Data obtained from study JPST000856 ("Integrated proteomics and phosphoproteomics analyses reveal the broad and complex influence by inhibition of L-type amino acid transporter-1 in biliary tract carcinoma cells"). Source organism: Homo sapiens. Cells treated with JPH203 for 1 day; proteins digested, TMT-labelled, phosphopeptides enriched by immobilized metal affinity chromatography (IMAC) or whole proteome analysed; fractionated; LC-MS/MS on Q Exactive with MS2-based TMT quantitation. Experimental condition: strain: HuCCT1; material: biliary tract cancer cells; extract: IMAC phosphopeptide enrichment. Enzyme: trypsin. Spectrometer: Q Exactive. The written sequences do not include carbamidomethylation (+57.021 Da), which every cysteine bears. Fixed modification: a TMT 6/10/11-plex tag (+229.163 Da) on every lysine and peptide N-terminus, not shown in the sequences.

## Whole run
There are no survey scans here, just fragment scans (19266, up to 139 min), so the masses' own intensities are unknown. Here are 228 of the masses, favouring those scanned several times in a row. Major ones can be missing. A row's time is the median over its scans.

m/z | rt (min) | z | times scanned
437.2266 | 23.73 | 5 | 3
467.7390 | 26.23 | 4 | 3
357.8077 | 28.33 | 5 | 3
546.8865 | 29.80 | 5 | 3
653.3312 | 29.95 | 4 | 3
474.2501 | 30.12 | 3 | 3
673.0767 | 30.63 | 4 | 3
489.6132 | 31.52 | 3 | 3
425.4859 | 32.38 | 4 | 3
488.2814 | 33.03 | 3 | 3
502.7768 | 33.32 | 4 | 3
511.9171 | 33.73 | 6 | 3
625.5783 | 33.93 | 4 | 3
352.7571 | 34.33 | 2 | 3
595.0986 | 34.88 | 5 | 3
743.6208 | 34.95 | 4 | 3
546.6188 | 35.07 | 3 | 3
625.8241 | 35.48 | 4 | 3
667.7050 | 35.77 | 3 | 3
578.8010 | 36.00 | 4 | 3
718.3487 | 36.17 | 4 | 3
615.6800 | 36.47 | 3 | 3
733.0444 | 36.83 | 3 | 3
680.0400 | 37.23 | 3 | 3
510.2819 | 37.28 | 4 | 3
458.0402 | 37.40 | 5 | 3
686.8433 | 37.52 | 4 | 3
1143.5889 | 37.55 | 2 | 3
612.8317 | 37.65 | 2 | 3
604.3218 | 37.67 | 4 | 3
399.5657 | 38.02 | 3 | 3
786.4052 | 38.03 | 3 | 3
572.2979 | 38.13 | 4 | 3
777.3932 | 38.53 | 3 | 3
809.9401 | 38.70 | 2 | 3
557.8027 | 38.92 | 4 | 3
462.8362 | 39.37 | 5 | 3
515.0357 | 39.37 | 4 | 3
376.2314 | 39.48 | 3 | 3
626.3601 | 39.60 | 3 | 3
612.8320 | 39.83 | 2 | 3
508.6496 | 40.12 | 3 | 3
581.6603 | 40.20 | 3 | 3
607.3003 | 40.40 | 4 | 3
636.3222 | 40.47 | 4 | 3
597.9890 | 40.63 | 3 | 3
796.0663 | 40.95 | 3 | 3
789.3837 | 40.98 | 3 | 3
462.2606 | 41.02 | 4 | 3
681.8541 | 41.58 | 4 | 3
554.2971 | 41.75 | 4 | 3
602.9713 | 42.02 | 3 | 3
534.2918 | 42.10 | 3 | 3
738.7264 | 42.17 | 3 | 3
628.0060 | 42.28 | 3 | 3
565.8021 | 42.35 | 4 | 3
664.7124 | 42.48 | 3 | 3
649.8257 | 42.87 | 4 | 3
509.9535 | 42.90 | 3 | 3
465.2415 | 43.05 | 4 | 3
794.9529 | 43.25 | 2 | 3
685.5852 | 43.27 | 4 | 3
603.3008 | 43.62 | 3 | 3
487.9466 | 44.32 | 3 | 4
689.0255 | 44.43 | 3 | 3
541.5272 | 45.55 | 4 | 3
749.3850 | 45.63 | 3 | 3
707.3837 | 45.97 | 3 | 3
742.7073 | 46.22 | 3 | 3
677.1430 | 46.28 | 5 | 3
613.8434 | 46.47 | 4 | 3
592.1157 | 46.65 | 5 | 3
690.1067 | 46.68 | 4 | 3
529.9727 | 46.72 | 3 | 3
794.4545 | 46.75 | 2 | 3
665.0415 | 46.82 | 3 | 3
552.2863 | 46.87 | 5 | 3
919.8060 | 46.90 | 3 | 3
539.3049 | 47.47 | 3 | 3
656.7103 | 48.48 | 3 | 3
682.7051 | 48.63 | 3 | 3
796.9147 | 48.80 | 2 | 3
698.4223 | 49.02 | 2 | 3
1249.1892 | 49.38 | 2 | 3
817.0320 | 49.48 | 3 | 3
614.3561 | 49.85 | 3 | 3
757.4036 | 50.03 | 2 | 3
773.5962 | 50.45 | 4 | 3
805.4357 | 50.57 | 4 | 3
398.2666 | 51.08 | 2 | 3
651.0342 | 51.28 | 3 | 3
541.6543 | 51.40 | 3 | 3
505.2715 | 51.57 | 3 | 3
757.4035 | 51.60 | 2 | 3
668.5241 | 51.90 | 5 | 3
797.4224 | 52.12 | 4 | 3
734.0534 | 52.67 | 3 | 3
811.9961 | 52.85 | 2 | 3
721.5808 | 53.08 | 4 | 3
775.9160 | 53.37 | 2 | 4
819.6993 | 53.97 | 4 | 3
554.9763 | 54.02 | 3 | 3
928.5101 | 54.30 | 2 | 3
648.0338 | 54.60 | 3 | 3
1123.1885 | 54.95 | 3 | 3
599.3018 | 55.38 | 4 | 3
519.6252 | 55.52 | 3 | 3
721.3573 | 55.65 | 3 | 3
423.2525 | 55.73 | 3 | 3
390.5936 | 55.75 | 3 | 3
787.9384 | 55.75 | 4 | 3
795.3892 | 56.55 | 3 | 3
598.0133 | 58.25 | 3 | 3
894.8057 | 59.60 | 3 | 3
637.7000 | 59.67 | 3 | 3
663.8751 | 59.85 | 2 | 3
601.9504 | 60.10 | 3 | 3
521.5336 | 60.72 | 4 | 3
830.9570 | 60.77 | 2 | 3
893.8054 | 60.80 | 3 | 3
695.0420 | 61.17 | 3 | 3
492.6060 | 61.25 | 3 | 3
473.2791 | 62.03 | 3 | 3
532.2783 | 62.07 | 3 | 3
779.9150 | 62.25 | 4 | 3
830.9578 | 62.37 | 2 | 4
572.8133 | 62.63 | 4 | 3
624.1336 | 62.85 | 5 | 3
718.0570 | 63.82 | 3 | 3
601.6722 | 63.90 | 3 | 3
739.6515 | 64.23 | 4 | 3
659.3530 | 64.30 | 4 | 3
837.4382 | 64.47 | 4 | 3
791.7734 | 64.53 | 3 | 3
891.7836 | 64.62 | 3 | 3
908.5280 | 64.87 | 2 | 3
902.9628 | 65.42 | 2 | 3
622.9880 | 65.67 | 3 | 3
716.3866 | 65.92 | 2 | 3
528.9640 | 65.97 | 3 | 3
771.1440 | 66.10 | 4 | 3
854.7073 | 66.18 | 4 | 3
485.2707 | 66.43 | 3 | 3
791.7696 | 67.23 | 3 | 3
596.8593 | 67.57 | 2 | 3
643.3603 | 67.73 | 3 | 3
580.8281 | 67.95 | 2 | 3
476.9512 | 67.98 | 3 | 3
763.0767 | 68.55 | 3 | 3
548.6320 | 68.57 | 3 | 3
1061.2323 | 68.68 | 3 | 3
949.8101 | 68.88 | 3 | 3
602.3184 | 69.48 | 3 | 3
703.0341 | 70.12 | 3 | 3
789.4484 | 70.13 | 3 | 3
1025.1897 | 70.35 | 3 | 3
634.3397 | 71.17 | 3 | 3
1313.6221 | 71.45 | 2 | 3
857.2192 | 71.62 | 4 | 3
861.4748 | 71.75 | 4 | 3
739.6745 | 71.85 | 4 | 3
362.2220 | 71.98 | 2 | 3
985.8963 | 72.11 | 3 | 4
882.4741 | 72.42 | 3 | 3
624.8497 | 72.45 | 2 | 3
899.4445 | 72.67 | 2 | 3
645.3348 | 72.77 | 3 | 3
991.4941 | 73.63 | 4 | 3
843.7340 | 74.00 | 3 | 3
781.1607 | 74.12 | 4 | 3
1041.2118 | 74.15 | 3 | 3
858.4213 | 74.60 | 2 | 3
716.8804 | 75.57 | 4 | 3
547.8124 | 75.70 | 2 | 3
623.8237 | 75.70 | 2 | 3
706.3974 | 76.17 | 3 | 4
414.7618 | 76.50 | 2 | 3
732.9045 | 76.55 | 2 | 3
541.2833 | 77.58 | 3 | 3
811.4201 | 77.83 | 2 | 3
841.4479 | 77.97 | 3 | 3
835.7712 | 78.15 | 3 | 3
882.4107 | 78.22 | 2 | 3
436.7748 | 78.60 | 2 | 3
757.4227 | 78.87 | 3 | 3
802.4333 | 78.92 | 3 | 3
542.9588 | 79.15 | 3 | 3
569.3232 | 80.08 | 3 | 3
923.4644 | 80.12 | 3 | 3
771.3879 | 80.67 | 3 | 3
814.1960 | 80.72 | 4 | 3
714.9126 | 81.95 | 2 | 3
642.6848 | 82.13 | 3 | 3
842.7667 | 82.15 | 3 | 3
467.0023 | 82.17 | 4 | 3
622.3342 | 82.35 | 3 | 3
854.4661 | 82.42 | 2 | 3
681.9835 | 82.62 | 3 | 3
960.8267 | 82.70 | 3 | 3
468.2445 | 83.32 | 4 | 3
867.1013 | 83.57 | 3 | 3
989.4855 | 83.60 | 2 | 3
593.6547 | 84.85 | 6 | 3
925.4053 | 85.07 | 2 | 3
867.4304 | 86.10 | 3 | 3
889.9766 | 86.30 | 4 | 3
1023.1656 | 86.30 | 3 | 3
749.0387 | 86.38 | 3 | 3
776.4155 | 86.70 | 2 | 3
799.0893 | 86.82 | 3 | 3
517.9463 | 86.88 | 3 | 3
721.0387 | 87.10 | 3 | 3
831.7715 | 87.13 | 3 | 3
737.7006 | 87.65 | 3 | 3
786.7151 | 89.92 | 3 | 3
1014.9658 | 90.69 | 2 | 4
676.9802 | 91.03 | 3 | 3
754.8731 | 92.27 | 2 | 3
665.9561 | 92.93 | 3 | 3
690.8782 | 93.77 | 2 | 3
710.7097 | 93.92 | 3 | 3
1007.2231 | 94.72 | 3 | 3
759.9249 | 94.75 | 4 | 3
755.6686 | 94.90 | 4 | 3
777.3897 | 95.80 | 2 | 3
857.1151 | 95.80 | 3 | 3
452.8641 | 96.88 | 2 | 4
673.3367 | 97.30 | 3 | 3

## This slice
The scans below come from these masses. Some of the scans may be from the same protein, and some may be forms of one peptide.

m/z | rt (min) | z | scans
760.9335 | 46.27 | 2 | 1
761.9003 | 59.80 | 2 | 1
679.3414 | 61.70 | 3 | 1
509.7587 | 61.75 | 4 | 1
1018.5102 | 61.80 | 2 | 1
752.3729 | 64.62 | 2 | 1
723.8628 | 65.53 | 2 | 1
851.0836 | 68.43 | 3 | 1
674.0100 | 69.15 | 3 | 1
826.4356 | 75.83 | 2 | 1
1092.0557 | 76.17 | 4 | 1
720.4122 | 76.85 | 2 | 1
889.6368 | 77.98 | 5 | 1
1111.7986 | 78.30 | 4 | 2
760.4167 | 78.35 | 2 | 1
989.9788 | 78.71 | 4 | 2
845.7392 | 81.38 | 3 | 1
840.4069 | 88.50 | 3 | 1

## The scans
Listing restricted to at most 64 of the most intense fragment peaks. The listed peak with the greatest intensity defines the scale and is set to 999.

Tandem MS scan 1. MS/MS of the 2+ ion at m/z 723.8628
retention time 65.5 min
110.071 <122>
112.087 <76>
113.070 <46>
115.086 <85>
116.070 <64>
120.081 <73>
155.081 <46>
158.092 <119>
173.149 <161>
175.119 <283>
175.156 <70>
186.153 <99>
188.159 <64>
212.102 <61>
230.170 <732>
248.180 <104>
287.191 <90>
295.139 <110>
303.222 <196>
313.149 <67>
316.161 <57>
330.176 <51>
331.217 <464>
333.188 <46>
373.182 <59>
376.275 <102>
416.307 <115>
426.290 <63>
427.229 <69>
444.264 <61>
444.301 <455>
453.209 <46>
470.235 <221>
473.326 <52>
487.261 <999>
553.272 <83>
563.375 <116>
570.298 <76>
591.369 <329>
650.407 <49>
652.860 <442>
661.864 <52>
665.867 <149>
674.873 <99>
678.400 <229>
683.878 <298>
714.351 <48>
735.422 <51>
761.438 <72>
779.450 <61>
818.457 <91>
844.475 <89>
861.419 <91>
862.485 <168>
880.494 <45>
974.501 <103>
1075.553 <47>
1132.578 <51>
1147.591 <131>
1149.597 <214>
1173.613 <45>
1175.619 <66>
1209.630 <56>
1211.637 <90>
Candidates, best first: {"TLFSTT[Phospho]PGGTR": "very strong"}
What each peak is: 112.087: Imm-R-NH3, 120.081: Imm-F, 155.081: PG internal, 158.092: y1-NH3, 175.119: y1, 212.102: PGG internal, 230.170: tag ion, 303.222: a1, 313.149: PGGT internal, 316.161: y3-NH3, 331.217: b1, 333.188: y3, 373.182: y4-NH3, 416.307: a2, 426.290: b2-H2O, 444.301: b2, 470.235: y5-NH3, 487.261: y5, 563.375: a3, 570.298: y6-H3PO4, 591.369: b3, 650.407: a4, 674.873: precursor-H3PO4 2+, 678.400: b4, 761.438: b5-H2O, 779.450: b5, 862.485: b6-H3PO4

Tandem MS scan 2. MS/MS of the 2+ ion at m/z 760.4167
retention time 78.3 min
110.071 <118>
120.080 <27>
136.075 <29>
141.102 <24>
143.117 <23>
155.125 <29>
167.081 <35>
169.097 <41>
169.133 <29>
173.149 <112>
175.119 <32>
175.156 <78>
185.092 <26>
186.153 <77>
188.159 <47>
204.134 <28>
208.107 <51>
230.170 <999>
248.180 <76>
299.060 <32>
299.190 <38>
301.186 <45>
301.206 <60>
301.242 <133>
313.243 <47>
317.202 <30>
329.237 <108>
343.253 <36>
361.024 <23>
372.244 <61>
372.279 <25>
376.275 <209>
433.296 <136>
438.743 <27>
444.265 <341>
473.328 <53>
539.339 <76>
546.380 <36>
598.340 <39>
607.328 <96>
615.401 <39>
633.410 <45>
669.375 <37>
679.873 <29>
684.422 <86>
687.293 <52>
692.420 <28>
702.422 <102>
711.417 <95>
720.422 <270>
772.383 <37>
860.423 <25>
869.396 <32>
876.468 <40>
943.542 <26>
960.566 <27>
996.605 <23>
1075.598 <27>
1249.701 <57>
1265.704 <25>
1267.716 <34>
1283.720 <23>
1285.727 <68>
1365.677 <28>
Candidates, best first: {"VDYLS[Phospho]SLGK": "moderate", "VDYLSS[Phospho]LGK": "very weak"}
The fragments leave the site open.
What each peak is (first sequence): 136.075: Imm-Y, 230.170: tag ion, 301.242: a1, 329.237: b1, 376.275: y1, 433.296: y2, 444.265: b2, 546.380: y3, 607.328: b3, 615.401: y4-H2O, 633.410: y4, 711.417: precursor-H3PO4 2+, 869.396: b5-H2O, 876.468: b6-H3PO4

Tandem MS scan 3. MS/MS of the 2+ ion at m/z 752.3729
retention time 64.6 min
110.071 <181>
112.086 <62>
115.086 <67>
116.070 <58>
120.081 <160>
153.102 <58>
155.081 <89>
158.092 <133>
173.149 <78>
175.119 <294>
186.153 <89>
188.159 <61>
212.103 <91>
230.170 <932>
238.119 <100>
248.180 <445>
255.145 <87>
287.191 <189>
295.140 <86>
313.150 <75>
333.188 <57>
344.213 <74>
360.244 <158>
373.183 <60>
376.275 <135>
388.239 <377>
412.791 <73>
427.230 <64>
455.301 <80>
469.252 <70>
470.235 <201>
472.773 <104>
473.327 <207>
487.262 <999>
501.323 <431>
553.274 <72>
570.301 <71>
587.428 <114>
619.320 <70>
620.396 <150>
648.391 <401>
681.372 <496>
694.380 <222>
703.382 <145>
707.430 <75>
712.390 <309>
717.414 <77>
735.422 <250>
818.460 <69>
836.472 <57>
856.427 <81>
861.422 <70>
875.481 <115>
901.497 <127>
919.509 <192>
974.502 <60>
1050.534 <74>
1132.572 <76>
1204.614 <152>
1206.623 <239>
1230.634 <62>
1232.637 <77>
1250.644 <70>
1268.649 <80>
Against scan 1, this peptide measures about 57.02 Da heavier. Recurring here: scan 1's y1, y3 and y5. Moved by the same mass: that scan's b1 to 388.239 (b2 here), b2 to 501.323 (b3 here), b3 to 648.391 (b4 here), b4 to 735.422 (b5 here), b5 to 836.472 (b6 here).
Candidates, best first: {"GTLFSTT[Phospho]PGGTR": "very strong"}
What each peak is: 112.086: Imm-R-NH3, 120.081: Imm-F, 155.081: PG internal, 158.092: y1-NH3, 175.119: y1, 212.103: PGG internal, 230.170: tag ion, 287.191: b1, 313.150: PGGT internal, 333.188: y3, 360.244: a2, 373.183: y4-NH3, 388.239: b2, 469.252: y5-H2O, 470.235: y5-NH3, 473.327: a3, 487.262: y5, 501.323: b3, 570.301: y6-H3PO4, 620.396: a4, 648.391: b4, 703.382: precursor-H3PO4 2+, 707.430: a5, 717.414: b5-H2O, 735.422: b5, 818.460: b6-H2O, 836.472: b6, 919.509: b7-H3PO4

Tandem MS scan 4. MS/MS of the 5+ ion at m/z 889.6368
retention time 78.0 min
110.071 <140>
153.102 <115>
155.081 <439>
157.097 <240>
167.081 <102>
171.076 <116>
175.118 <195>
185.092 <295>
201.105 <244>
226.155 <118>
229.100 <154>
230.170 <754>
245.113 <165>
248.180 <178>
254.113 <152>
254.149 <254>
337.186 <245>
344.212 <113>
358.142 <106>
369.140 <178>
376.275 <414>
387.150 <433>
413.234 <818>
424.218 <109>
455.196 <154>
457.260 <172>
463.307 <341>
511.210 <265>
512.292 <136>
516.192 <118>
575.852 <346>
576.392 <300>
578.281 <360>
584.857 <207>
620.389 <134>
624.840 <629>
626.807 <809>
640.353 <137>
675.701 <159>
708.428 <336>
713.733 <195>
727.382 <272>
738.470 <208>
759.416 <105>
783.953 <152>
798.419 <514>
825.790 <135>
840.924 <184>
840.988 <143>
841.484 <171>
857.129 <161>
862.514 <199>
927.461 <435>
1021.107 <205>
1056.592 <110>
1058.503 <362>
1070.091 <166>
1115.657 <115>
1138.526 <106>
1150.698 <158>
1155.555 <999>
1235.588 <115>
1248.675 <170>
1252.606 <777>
Candidates, best first: {"NS[Phospho]PVTKT[Phospho]PPRDLPTIPGVTSPSSDEPPMEASQSHLR": "weak", "NS[Phospho]PVT[Phospho]KTPPRDLPTIPGVTSPSSDEPPMEASQSHLR": "very weak", "NS[Phospho]PVTKTPPRDLPTIPGVTS[Phospho]PSSDEPPMEASQSHLR": "very weak"}
The fragments leave the site open.
What each peak is (first sequence): 110.071: Imm-H, 155.081: PG internal, 157.097: GV internal, 167.081: SP-H2O internal, 175.118: y1, 185.092: SP internal, 201.105: PM-CO internal, 229.100: PM internal, 230.170: tag ion, 254.149: PGV internal, 344.212: b1, 358.142: PME internal, 387.150: PSSD internal, 413.234: b2-H3PO4, 455.196: EPPM internal, 511.210: b2, 512.292: y4, 516.192: PSSDE internal, 578.281: y10 2+, 624.840: b7-H3PO4 2+, 626.807: y11 2+, 640.353: y5, 727.382: y6, 798.419: y7, 927.461: y8, 1058.503: y9, 1138.526: y10-NH3, 1155.555: y10, 1235.588: y11-NH3, 1248.675: b7-H3PO4, 1252.606: y11

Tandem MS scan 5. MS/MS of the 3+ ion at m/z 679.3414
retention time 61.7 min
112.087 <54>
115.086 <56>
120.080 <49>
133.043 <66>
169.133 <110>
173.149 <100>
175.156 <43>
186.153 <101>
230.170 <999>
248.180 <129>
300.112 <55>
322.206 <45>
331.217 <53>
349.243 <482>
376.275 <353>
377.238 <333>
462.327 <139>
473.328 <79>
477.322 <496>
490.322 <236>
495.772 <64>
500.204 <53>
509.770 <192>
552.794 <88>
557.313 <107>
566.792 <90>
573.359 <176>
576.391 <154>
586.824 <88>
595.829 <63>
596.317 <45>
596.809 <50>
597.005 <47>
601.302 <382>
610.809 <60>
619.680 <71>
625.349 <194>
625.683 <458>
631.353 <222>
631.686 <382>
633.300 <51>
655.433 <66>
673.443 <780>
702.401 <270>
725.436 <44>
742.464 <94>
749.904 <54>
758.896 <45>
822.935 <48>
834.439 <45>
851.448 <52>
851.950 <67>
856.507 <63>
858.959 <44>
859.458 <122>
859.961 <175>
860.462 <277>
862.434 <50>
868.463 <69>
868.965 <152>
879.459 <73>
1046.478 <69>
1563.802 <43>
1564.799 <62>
Candidates, best first: {"FLM[Oxidation]ECRNS[Phospho]PVTK": "very strong"}
What each peak is: 112.087: Imm-R-NH3, 120.080: Imm-F, 133.043: Imm-C(cam), 230.170: tag ion, 349.243: a1, 376.275: y1, 377.238: b1, 462.327: a2, 477.322: y2, 490.322: b2, 573.359: b3-CH4SO, 576.391: y3, 586.824: y8-H3PO4 2+, 633.300: b8-H3PO4 2+, 655.433: y4-H2O, 673.443: y4, 702.401: b4-CH4SO, 742.464: y5-H3PO4, 856.507: y6-H3PO4, 862.434: b5-CH4SO

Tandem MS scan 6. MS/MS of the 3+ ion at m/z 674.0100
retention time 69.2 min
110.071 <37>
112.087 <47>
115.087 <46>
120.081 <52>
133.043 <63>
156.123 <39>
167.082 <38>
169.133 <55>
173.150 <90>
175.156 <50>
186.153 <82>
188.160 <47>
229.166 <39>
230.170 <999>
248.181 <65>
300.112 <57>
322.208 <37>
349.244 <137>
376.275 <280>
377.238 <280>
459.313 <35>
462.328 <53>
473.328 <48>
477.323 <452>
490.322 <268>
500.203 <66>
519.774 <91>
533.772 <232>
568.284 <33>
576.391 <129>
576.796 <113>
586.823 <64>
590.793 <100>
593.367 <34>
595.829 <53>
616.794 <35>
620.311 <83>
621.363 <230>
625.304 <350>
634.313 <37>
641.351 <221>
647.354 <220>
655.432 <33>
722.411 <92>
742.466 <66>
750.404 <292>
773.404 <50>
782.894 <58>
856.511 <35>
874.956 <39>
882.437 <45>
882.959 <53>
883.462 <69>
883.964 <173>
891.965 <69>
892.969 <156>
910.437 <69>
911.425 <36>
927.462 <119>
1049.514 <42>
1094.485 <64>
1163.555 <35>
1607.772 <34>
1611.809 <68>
Against scan 5, this peptide measures about 15.99 Da lighter. The peaks in common include that scan's b1, b2, y1, y2 and y3.
Candidates, best first: {"FLMECRNS[Phospho]PVTK": "very strong"}
What each peak is: 112.087: Imm-R-NH3, 120.081: Imm-F, 133.043: Imm-C(cam), 230.170: tag ion, 349.244: a1, 376.275: y1, 377.238: b1, 459.313: y2-H2O, 462.328: a2, 477.323: y2, 490.322: b2, 533.772: b6 2+, 576.391: y3, 586.823: y8-H3PO4 2+, 590.793: b7 2+, 593.367: a3, 621.363: b3, 625.304: b8-H3PO4 2+, 641.351: precursor-H3PO4 3+, 655.432: y4-H2O, 722.411: a4, 742.466: y5-H3PO4, 750.404: b4, 773.404: y11-H3PO4 2+, 856.511: y6-H3PO4, 882.437: a5, 910.437: b5, 1049.514: b6-NH3, 1163.555: b7-NH3

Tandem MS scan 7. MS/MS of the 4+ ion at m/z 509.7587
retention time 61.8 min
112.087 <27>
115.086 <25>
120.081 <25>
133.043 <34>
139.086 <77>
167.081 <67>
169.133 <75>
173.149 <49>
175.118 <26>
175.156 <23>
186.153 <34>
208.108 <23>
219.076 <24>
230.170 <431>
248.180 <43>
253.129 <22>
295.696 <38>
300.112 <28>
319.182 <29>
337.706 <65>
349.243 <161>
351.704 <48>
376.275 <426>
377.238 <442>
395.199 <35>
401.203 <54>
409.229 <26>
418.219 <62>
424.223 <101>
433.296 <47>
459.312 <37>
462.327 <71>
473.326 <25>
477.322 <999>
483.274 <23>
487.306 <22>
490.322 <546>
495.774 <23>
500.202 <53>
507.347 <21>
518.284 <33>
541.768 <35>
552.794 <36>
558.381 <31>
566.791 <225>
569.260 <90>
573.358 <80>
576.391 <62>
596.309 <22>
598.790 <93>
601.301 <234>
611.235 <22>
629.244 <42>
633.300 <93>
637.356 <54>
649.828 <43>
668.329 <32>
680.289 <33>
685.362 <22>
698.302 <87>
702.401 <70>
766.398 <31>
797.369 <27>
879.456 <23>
The same neutral mass as scan 5, at another charge and at about the same time. The peaks in common include scan 5's b1, b2, y1, y2 and y3.
Candidates, best first: {"FLM[Oxidation]ECRNS[Phospho]PVTK": "very strong"}
What each peak is: 112.087: Imm-R-NH3, 120.081: Imm-F, 133.043: Imm-C(cam), 230.170: tag ion, 349.243: a1, 376.275: y1, 377.238: b1, 459.312: y2-H2O, 462.327: a2, 477.322: y2, 490.322: b2, 541.768: b6 2+, 558.381: y3-H2O, 573.358: b3-CH4SO, 576.391: y3, 598.790: b7 2+, 633.300: b8-H3PO4 2+, 637.356: b3, 702.401: b4-CH4SO, 766.398: b4

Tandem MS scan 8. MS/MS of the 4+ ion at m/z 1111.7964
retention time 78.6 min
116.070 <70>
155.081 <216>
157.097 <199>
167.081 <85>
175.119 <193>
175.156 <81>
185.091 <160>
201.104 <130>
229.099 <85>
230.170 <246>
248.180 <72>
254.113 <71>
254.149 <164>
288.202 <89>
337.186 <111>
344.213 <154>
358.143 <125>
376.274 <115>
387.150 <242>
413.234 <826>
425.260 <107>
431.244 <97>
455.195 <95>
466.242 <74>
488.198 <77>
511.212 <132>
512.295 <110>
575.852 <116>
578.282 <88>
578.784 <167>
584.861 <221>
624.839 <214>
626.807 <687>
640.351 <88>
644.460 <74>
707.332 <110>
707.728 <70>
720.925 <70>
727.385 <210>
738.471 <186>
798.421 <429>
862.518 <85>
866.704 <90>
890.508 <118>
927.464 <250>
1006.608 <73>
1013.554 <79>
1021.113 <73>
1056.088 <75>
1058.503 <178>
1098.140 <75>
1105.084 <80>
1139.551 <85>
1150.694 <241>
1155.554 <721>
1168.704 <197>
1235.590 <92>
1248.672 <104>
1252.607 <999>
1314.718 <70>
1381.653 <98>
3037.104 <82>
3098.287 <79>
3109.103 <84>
Candidates, best first: {"NS[Phospho]PVTKTPPRDLPTIPGVTS[Phospho]PSSDEPPMEASQSHLR": "very weak", "NS[Phospho]PVTKT[Phospho]PPRDLPTIPGVTSPSSDEPPMEASQSHLR": "very weak", "NS[Phospho]PVTKTPPRDLPTIPGVTSPSS[Phospho]DEPPMEASQSHLR": "very weak", "NS[Phospho]PVTKTPPRDLPTIPGVTSPS[Phospho]SDEPPMEASQSHLR": "very weak"}
The fragments leave the site open.
What each peak is (first sequence): 155.081: PG internal, 157.097: GV internal, 167.081: PS-H2O internal, 175.119: y1, 185.091: PS internal, 201.104: PM-CO internal, 229.099: PM internal, 230.170: tag ion, 254.149: PGV internal, 288.202: y2, 344.213: b1, 358.143: PME internal, 387.150: PSSD internal, 413.234: b2-H3PO4, 425.260: y3, 455.195: EPPM internal, 466.242: PPRD internal, 511.212: b2, 512.295: y4, 578.282: y10 2+, 584.861: b7-H3PO4 2+, 624.839: b7-H2O 2+, 626.807: y11 2+, 640.351: y5, 707.332: b4, 727.385: y6, 798.421: y7, 927.464: y8, 1058.503: y9, 1155.554: y10, 1168.704: b7-H3PO4, 1235.590: y11-NH3, 1248.672: b7-H2O, 1252.607: y11, 1381.653: y12

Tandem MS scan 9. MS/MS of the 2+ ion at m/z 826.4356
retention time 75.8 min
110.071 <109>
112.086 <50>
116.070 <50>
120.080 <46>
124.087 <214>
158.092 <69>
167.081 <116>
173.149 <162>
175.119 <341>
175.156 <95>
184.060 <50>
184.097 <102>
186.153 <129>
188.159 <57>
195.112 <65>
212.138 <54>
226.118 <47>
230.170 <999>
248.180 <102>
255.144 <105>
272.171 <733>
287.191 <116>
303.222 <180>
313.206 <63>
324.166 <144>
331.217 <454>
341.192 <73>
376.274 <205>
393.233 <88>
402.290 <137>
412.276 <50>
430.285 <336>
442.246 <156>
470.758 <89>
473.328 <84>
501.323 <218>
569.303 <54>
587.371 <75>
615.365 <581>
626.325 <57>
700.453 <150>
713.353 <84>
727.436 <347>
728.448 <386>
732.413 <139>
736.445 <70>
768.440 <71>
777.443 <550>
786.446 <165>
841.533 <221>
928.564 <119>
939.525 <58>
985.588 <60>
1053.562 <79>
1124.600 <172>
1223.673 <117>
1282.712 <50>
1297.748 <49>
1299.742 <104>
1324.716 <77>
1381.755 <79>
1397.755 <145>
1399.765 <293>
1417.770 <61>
Candidates, best first: {"LS[Phospho]VEADINGLRR": "weak"}
What each peak is: 112.086: Imm-R-NH3, 158.092: y1-NH3, 175.119: y1, 230.170: tag ion, 313.206: y2-H2O, 331.217: y2, 412.276: b2-H3PO4, 501.323: y4, 615.365: y5, 728.448: y6, 777.443: precursor-H3PO4 2+, 939.525: b7-H3PO4, 1053.562: b8-H3PO4, 1124.600: y10-H2O, 1223.673: b10-H3PO4

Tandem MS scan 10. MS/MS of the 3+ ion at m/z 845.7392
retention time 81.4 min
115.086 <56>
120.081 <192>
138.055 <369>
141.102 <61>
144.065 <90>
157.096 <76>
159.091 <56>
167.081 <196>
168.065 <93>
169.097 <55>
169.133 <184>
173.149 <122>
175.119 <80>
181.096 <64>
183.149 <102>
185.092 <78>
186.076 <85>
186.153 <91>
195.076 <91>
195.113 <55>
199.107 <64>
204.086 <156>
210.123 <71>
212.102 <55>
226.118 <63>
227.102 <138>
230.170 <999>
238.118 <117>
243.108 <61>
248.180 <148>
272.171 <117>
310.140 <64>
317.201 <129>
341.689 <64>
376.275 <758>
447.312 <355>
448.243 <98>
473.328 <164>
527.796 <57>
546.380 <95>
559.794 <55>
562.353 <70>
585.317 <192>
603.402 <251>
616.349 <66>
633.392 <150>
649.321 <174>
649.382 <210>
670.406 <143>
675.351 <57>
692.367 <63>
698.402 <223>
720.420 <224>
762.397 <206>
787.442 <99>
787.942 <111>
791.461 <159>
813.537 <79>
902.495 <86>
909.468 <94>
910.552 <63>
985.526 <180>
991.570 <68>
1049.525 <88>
Candidates, best first: {"M[Oxidation]ASNIFGT[Phospho]PEENQASWAK": "very strong"}
What each peak is: 120.081: Imm-F, 159.091: Imm-W, 230.170: tag ion, 317.201: y3 2+, 376.275: y1, 447.312: y2, 448.243: b2, 585.317: b4-CH4SO, 633.392: y3, 649.321: b4, 698.402: b5-CH4SO, 720.420: y4, 762.397: b5, 791.461: y5, 902.495: y6-NH3, 909.468: b6, 1049.525: b8-H3PO4

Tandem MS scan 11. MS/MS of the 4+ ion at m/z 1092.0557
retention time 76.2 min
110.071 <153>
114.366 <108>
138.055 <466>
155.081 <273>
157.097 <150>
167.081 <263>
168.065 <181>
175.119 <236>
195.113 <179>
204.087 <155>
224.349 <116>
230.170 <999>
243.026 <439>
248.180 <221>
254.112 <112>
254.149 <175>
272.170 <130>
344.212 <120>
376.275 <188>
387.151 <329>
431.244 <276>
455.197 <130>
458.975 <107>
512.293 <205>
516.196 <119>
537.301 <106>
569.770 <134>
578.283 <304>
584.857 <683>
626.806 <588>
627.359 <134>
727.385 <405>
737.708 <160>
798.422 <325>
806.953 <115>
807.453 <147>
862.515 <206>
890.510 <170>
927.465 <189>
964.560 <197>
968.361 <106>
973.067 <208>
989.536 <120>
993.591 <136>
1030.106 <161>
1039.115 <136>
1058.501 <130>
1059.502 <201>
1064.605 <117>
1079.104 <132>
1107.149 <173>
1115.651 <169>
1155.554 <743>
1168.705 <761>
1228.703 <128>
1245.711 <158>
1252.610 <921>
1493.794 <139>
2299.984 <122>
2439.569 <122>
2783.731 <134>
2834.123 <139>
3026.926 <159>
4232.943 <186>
Candidates, best first: {"NSPVTKT[Phospho]PPRDLPTIPGVTSPSSDEPPMEASQSHLR with an M+1 precursor": "moderate", "NSPVT[Phospho]KTPPRDLPTIPGVTSPSSDEPPMEASQSHLR with an M+1 precursor": "very weak"}
The fragments leave the site open.
What each peak is (first sequence): 110.071: Imm-H, 155.081: PG internal, 157.097: GV internal, 175.119: y1, 195.113: PP internal, 230.170: tag ion, 254.149: PGV internal, 344.212: b1, 387.151: PSSD internal, 431.244: b2, 455.197: EPPM internal, 512.293: y4, 516.196: PSSDE internal, 569.770: y10-NH3 2+, 578.283: y10 2+, 584.857: b7-H3PO4 2+, 626.806: y11 2+, 627.359: b4, 727.385: y6, 798.422: y7, 927.465: y8, 973.067: b14-H3PO4 2+, 1058.501: y9, 1059.502: y9 M+1, 1155.554: y10, 1168.705: b7-H3PO4, 1252.610: y11

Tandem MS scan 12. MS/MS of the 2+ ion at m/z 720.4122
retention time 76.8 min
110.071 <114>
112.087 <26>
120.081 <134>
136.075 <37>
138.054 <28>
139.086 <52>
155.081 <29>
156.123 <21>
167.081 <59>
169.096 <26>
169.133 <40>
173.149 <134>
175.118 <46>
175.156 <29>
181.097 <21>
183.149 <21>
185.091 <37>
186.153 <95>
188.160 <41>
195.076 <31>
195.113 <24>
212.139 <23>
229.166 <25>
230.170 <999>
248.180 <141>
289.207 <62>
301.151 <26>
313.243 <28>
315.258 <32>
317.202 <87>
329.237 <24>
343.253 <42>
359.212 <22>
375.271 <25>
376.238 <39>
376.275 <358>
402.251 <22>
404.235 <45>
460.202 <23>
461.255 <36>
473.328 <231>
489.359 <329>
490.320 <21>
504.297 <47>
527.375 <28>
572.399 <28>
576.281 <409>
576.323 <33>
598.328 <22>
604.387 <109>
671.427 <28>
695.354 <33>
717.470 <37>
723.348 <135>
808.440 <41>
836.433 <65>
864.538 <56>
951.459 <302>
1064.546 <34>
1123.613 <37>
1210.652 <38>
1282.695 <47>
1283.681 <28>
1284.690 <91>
Candidates, best first: {"SSGDFLDLK": "very strong"}
What each peak is: 120.081: Imm-F, 230.170: tag ion, 289.207: a1, 317.202: b1, 376.238: a2, 376.275: y1, 404.235: b2, 461.255: b3, 489.359: y2, 576.281: b4, 604.387: y3, 695.354: a5, 717.470: y4, 723.348: b5, 808.440: a6, 836.433: b6, 864.538: y5, 951.459: b7, 1064.546: b8, 1123.613: y8

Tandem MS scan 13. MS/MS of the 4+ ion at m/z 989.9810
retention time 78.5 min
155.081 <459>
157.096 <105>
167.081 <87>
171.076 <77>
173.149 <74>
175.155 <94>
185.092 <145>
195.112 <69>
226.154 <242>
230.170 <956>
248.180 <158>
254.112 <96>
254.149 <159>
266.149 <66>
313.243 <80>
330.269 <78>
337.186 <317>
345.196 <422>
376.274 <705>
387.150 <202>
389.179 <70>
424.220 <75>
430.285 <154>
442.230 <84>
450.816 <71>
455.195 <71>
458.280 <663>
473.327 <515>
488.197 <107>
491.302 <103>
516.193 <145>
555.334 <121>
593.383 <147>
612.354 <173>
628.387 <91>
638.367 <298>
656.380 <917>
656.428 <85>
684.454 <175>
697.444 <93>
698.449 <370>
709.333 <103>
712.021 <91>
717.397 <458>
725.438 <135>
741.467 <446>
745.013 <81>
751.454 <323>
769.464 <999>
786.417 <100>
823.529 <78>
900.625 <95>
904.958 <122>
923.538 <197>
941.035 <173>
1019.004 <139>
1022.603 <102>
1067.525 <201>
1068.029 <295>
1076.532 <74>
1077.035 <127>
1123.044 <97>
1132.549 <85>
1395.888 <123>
Candidates, best first: {"DLPTIPGVTSPSSDEPPMEASQSHLRNS[Phospho]PEDK": "moderate", "DLPTIPGVTSPSSDEPPMEASQS[Phospho]HLRNSPEDK": "very weak", "DLPTIPGVTSPSSDEPPMEAS[Phospho]QSHLRNSPEDK": "very weak"}
The fragments leave the site open.
What each peak is (first sequence): 155.081: PG internal, 157.096: GV internal, 167.081: SP-H2O internal, 185.092: SP internal, 195.112: PP internal, 230.170: tag ion, 254.149: PGV internal, 345.196: b1, 376.274: y1, 387.150: PSSD internal, 430.285: a2, 442.230: PGVTS internal, 455.195: EPPM internal, 458.280: b2, 491.302: y2, 516.193: PSSDE internal, 555.334: b3, 628.387: a4, 638.367: b4-H2O, 656.380: b4, 717.397: y4, 741.467: a5, 751.454: b5-H2O, 769.464: b5, 786.417: y5-H3PO4, 904.958: y14-H3PO4 2+, 923.538: b7, 1019.004: y16-H3PO4 2+, 1022.603: b8, 1067.525: y17-H3PO4 2+, 1068.029: y17-H3PO4 2+ M+1

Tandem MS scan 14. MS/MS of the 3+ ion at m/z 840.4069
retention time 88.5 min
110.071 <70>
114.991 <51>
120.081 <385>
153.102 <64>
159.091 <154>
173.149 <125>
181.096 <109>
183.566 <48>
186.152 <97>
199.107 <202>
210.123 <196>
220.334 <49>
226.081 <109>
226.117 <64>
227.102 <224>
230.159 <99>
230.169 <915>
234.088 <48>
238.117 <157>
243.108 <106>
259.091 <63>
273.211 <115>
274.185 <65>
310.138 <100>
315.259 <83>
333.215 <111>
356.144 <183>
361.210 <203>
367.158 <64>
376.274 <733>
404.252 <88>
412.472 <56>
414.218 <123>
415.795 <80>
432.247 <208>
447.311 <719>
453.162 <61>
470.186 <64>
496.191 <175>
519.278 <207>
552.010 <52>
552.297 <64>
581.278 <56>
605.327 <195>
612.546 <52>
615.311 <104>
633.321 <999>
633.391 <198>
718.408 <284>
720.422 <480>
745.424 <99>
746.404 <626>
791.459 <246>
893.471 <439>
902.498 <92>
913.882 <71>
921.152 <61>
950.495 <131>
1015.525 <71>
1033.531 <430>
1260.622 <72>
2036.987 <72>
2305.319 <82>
Relative to scan 10, the neutral mass is about 16.00 Da lighter. Shared peaks include that scan's y1, y2, y3, y4 and y5. Shifted by that mass: scan 10's b2 to 432.247, b4 to 633.321, b5 to 746.404, b6 to 893.471.
Candidates, best first: {"MASNIFGT[Phospho]PEENQASWAK": "very strong"}
What each peak is: 120.081: Imm-F, 159.091: Imm-W, 199.107: PE-CO internal, 227.102: PE internal, 230.169: tag ion, 243.108: NQ internal, 259.091: EE internal, 333.215: a1, 356.144: PEE internal, 361.210: b1, 376.274: y1, 404.252: a2, 432.247: b2, 447.311: y2, 470.186: PEEN internal, 519.278: b3, 605.327: a4, 615.311: b4-H2O, 633.321: b4, 633.391: y3, 718.408: a5, 720.422: y4, 746.404: b5, 791.459: y5, 893.471: b6, 902.498: y6-NH3, 950.495: b7, 1033.531: b8-H3PO4

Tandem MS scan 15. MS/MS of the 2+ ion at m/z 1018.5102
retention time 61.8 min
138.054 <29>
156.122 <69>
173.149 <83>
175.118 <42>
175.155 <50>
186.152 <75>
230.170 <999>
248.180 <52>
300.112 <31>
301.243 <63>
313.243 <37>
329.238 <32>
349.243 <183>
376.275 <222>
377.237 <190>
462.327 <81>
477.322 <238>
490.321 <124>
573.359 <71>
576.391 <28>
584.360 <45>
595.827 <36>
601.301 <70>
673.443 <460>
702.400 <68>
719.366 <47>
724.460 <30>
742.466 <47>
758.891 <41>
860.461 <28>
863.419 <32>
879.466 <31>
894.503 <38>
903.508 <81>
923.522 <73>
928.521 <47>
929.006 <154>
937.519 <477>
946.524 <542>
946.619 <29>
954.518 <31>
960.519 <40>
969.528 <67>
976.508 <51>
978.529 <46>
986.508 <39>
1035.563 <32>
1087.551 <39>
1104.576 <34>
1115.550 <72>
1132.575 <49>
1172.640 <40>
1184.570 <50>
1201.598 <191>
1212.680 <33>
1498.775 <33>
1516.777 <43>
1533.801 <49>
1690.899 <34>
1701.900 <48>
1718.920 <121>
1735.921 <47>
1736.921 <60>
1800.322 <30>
The same neutral mass as scan 7, in a different charge state and at about the same time. Shared peaks include that scan's b1, b2, y1, y2 and y3.
Candidates, best first: {"FLM[Oxidation]ECRNS[Phospho]PVTK": "very strong"}
What each peak is: 230.170: tag ion, 349.243: a1, 376.275: y1, 377.237: b1, 462.327: a2, 477.322: y2, 490.321: b2, 573.359: b3-CH4SO, 576.391: y3, 673.443: y4, 702.400: b4-CH4SO, 742.466: y5-H3PO4, 986.508: precursor-CH4SO 2+, 1132.575: b7-CH4SO, 1172.640: y8-H3PO4

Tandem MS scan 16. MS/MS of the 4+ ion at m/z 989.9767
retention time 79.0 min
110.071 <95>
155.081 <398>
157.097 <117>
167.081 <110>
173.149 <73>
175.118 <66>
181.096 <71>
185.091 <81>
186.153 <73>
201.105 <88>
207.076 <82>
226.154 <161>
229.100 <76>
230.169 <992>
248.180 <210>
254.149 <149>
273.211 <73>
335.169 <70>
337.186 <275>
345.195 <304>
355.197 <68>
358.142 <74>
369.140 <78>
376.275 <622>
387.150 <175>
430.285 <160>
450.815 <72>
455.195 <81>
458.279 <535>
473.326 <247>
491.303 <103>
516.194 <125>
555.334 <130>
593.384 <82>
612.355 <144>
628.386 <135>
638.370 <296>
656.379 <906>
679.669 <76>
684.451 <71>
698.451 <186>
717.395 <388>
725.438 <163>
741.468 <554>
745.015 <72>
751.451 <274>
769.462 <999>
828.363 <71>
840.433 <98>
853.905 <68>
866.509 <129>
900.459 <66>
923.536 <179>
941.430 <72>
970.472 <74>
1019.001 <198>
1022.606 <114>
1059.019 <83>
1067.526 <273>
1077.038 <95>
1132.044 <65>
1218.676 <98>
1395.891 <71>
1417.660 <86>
Candidates, best first: {"DLPTIPGVTSPSSDEPPMEASQSHLRNS[Phospho]PEDK": "strong", "DLPTIPGVTSPSSDEPPMEASQS[Phospho]HLRNSPEDK": "very weak"}
The fragments leave the site open.
What each peak is (first sequence): 110.071: Imm-H, 155.081: PG internal, 157.097: GV internal, 167.081: SP-H2O internal, 185.091: SP internal, 201.105: PM-CO internal, 229.100: PM internal, 230.169: tag ion, 254.149: PGV internal, 345.195: b1, 355.197: PGVT internal, 358.142: PME internal, 376.275: y1, 387.150: PSSD internal, 430.285: a2, 455.195: EPPM internal, 458.279: b2, 491.303: y2, 516.194: PSSDE internal, 555.334: b3, 628.386: a4, 638.370: b4-H2O, 656.379: b4, 717.395: y4, 741.468: a5, 751.451: b5-H2O, 769.462: b5, 840.433: y13-H3PO4 2+, 853.905: y12 2+, 866.509: b6, 900.459: y6-H3PO4, 923.536: b7, 970.472: y15-H3PO4 2+, 1019.001: y16-H3PO4 2+, 1022.606: b8, 1067.526: y17-H3PO4 2+, 1132.044: y18-H3PO4 2+

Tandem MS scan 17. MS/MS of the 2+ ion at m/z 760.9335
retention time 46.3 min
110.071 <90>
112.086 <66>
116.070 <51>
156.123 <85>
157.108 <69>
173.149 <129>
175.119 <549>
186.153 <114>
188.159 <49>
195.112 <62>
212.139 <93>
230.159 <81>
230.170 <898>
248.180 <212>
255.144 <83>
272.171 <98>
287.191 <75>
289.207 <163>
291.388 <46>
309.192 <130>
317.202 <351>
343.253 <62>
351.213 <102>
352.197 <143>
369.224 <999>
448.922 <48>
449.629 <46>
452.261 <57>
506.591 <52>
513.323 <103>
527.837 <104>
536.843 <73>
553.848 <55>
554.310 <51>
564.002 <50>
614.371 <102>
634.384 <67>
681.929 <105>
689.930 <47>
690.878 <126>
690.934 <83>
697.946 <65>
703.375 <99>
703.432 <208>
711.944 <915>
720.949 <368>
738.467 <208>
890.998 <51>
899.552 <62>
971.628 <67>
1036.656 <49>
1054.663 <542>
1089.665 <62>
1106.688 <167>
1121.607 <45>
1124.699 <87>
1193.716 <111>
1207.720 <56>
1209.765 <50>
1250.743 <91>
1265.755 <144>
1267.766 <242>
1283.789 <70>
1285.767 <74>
Candidates, best first: {"SPVTKT[Phospho]PPR": "very strong"}
What each peak is: 112.086: Imm-R-NH3, 157.108: y1-H2O, 175.119: y1, 195.112: PP internal, 230.170: tag ion, 255.144: y2-NH3, 272.171: y2, 289.207: a1, 317.202: b1, 351.213: y3-H2O, 352.197: y3-NH3, 369.224: y3, 452.261: y4-H3PO4, 513.323: b3, 527.837: b6-H3PO4 2+, 553.848: y8-H3PO4 2+, 554.310: y7 2+, 614.371: b4, 711.944: precursor-H3PO4 2+, 971.628: b5, 1054.663: b6-H3PO4, 1106.688: y8-H3PO4

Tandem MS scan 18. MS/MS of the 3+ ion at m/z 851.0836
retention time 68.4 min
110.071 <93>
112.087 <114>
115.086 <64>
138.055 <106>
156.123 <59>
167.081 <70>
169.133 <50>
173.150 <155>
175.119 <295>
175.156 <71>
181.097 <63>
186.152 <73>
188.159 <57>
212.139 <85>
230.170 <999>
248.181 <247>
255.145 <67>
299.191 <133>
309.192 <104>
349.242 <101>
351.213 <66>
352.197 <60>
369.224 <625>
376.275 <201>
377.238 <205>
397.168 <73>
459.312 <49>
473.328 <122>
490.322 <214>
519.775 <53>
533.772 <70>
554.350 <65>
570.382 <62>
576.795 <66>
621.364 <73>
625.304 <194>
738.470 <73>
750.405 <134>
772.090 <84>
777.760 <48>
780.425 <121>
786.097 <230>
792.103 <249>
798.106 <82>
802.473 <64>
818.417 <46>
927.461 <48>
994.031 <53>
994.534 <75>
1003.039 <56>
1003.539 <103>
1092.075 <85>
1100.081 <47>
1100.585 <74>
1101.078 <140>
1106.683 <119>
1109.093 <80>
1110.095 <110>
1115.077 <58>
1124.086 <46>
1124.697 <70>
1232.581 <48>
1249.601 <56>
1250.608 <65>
Against scan 6, this peptide measures about 531.22 Da heavier. Shared peaks include scan 6's b1, b2, b3, b4 and b6 2+.
Candidates, best first: {"FLMECRNS[Phospho]PVTKT[Phospho]PPR": "strong", "FLMECRNS[Phospho]PVT[Phospho]KTPPR": "very weak"}
The fragments leave the site open.
What each peak is (first sequence): 112.087: Imm-R-NH3, 175.119: y1, 230.170: tag ion, 255.145: y2-NH3, 349.242: a1, 351.213: y3-H2O, 352.197: y3-NH3, 369.224: y3, 377.238: b1, 490.322: b2, 533.772: b6 2+, 621.364: b3, 625.304: b8-H3PO4 2+, 750.405: b4, 818.417: precursor-H3PO4 3+, 1106.683: y8-H3PO4, 1249.601: b8-H3PO4, 1250.608: b8-H3PO4 M+1

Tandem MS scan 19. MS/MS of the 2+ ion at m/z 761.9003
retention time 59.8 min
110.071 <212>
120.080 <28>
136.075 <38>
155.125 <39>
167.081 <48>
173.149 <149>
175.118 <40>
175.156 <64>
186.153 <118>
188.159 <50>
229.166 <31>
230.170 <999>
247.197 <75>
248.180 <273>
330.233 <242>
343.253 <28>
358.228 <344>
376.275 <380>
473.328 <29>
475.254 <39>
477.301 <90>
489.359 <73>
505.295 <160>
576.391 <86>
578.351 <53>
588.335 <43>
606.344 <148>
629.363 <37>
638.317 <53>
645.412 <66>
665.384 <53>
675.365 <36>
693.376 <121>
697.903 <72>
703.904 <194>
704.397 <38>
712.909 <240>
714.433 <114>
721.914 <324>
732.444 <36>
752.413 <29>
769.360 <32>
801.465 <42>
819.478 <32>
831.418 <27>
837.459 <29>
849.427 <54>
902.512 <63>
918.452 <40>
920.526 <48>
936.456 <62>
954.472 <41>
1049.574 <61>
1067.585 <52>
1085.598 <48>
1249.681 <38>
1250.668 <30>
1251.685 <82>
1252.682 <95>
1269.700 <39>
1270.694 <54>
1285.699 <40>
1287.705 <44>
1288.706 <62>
Candidates, best first: {"QFTSSS[Phospho]SIK": "moderate", "QFTSS[Phospho]SSIK": "very weak"}
The fragments leave the site open.
What each peak is (first sequence): 120.080: Imm-F, 230.170: tag ion, 330.233: a1, 358.228: b1, 376.275: y1, 477.301: a2, 489.359: y2, 505.295: b2, 576.391: y3, 578.351: a3, 588.335: b3-H2O, 606.344: b3, 645.412: y4-H3PO4, 665.384: a4, 675.365: b4-H2O, 693.376: b4, 712.909: precursor-H3PO4 2+, 732.444: y5-H3PO4, 819.478: y6-H3PO4, 849.427: b6-H3PO4, 920.526: y7-H3PO4, 936.456: b7-H3PO4, 1067.585: y8-H3PO4

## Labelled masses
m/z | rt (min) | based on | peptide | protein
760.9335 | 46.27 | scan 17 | SPVTKT[Phospho]PPR | EIF4EBP1
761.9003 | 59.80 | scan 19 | QFTSSS[Phospho]SIK (site uncertain) | KRT17 (or a close relative), a contaminant
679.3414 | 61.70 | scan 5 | FLM[Oxidation]ECRNS[Phospho]PVTK | EIF4EBP1
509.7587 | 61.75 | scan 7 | FLM[Oxidation]ECRNS[Phospho]PVTK | EIF4EBP1
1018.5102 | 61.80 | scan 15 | FLM[Oxidation]ECRNS[Phospho]PVTK | EIF4EBP1
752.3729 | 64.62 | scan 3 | GTLFSTT[Phospho]PGGTR | EIF4EBP1 (or a close relative)
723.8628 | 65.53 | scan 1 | TLFSTT[Phospho]PGGTR | EIF4EBP1 (or a close relative)
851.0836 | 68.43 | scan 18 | FLMECRNS[Phospho]PVTKT[Phospho]PPR (site uncertain) | EIF4EBP1
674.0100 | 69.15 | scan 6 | FLMECRNS[Phospho]PVTK | EIF4EBP1
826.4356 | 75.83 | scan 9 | LS[Phospho]VEADINGLRR (uncertain) | KRT17 (or a close relative), a contaminant, if the peptide is right
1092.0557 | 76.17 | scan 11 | NSPVTKT[Phospho]PPRDLPTIPGVTSPSSDEPPMEASQSHLR with an M+1 precursor (uncertain) | EIF4EBP1, if the peptide is right
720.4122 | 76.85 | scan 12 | SSGDFLDLK | JPT1
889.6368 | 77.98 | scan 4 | NS[Phospho]PVTKT[Phospho]PPRDLPTIPGVTSPSSDEPPMEASQSHLR (uncertain) | EIF4EBP1, if the peptide is right
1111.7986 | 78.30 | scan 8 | NS[Phospho]PVTKTPPRDLPTIPGVTS[Phospho]PSSDEPPMEASQSHLR (only a guess) | EIF4EBP1, if the peptide is right
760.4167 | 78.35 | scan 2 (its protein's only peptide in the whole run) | VDYLS[Phospho]SLGK (site uncertain) | FLOT2 (rests on one peptide)
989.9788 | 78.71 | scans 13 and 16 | DLPTIPGVTSPSSDEPPMEASQSHLRNS[Phospho]PEDK (site uncertain) | EIF4EBP1
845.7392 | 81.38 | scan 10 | M[Oxidation]ASNIFGT[Phospho]PEENQASWAK | JPT1
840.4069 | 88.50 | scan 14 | MASNIFGT[Phospho]PEENQASWAK | JPT1

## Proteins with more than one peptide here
- Scans 1, 3, 5, 6, 7, 13, 15, 16, 17 and 18: 6 peptides of Eukaryotic translation initiation factor 4E-binding protein 1 (EIF4EBP1, Q13541). These scans cover residues 40-51 and 58-105 of its 118 residues. 2 of the peptides could also come from a close relative. Scans 4, 8 and 11 may belong here too.
- Scans 10, 12 and 14: 2 peptides of Jupiter microtubule associated homolog 1 (JPT1, Q9UK76). These scans cover residues 47-64 and 91-99 of its 154 residues.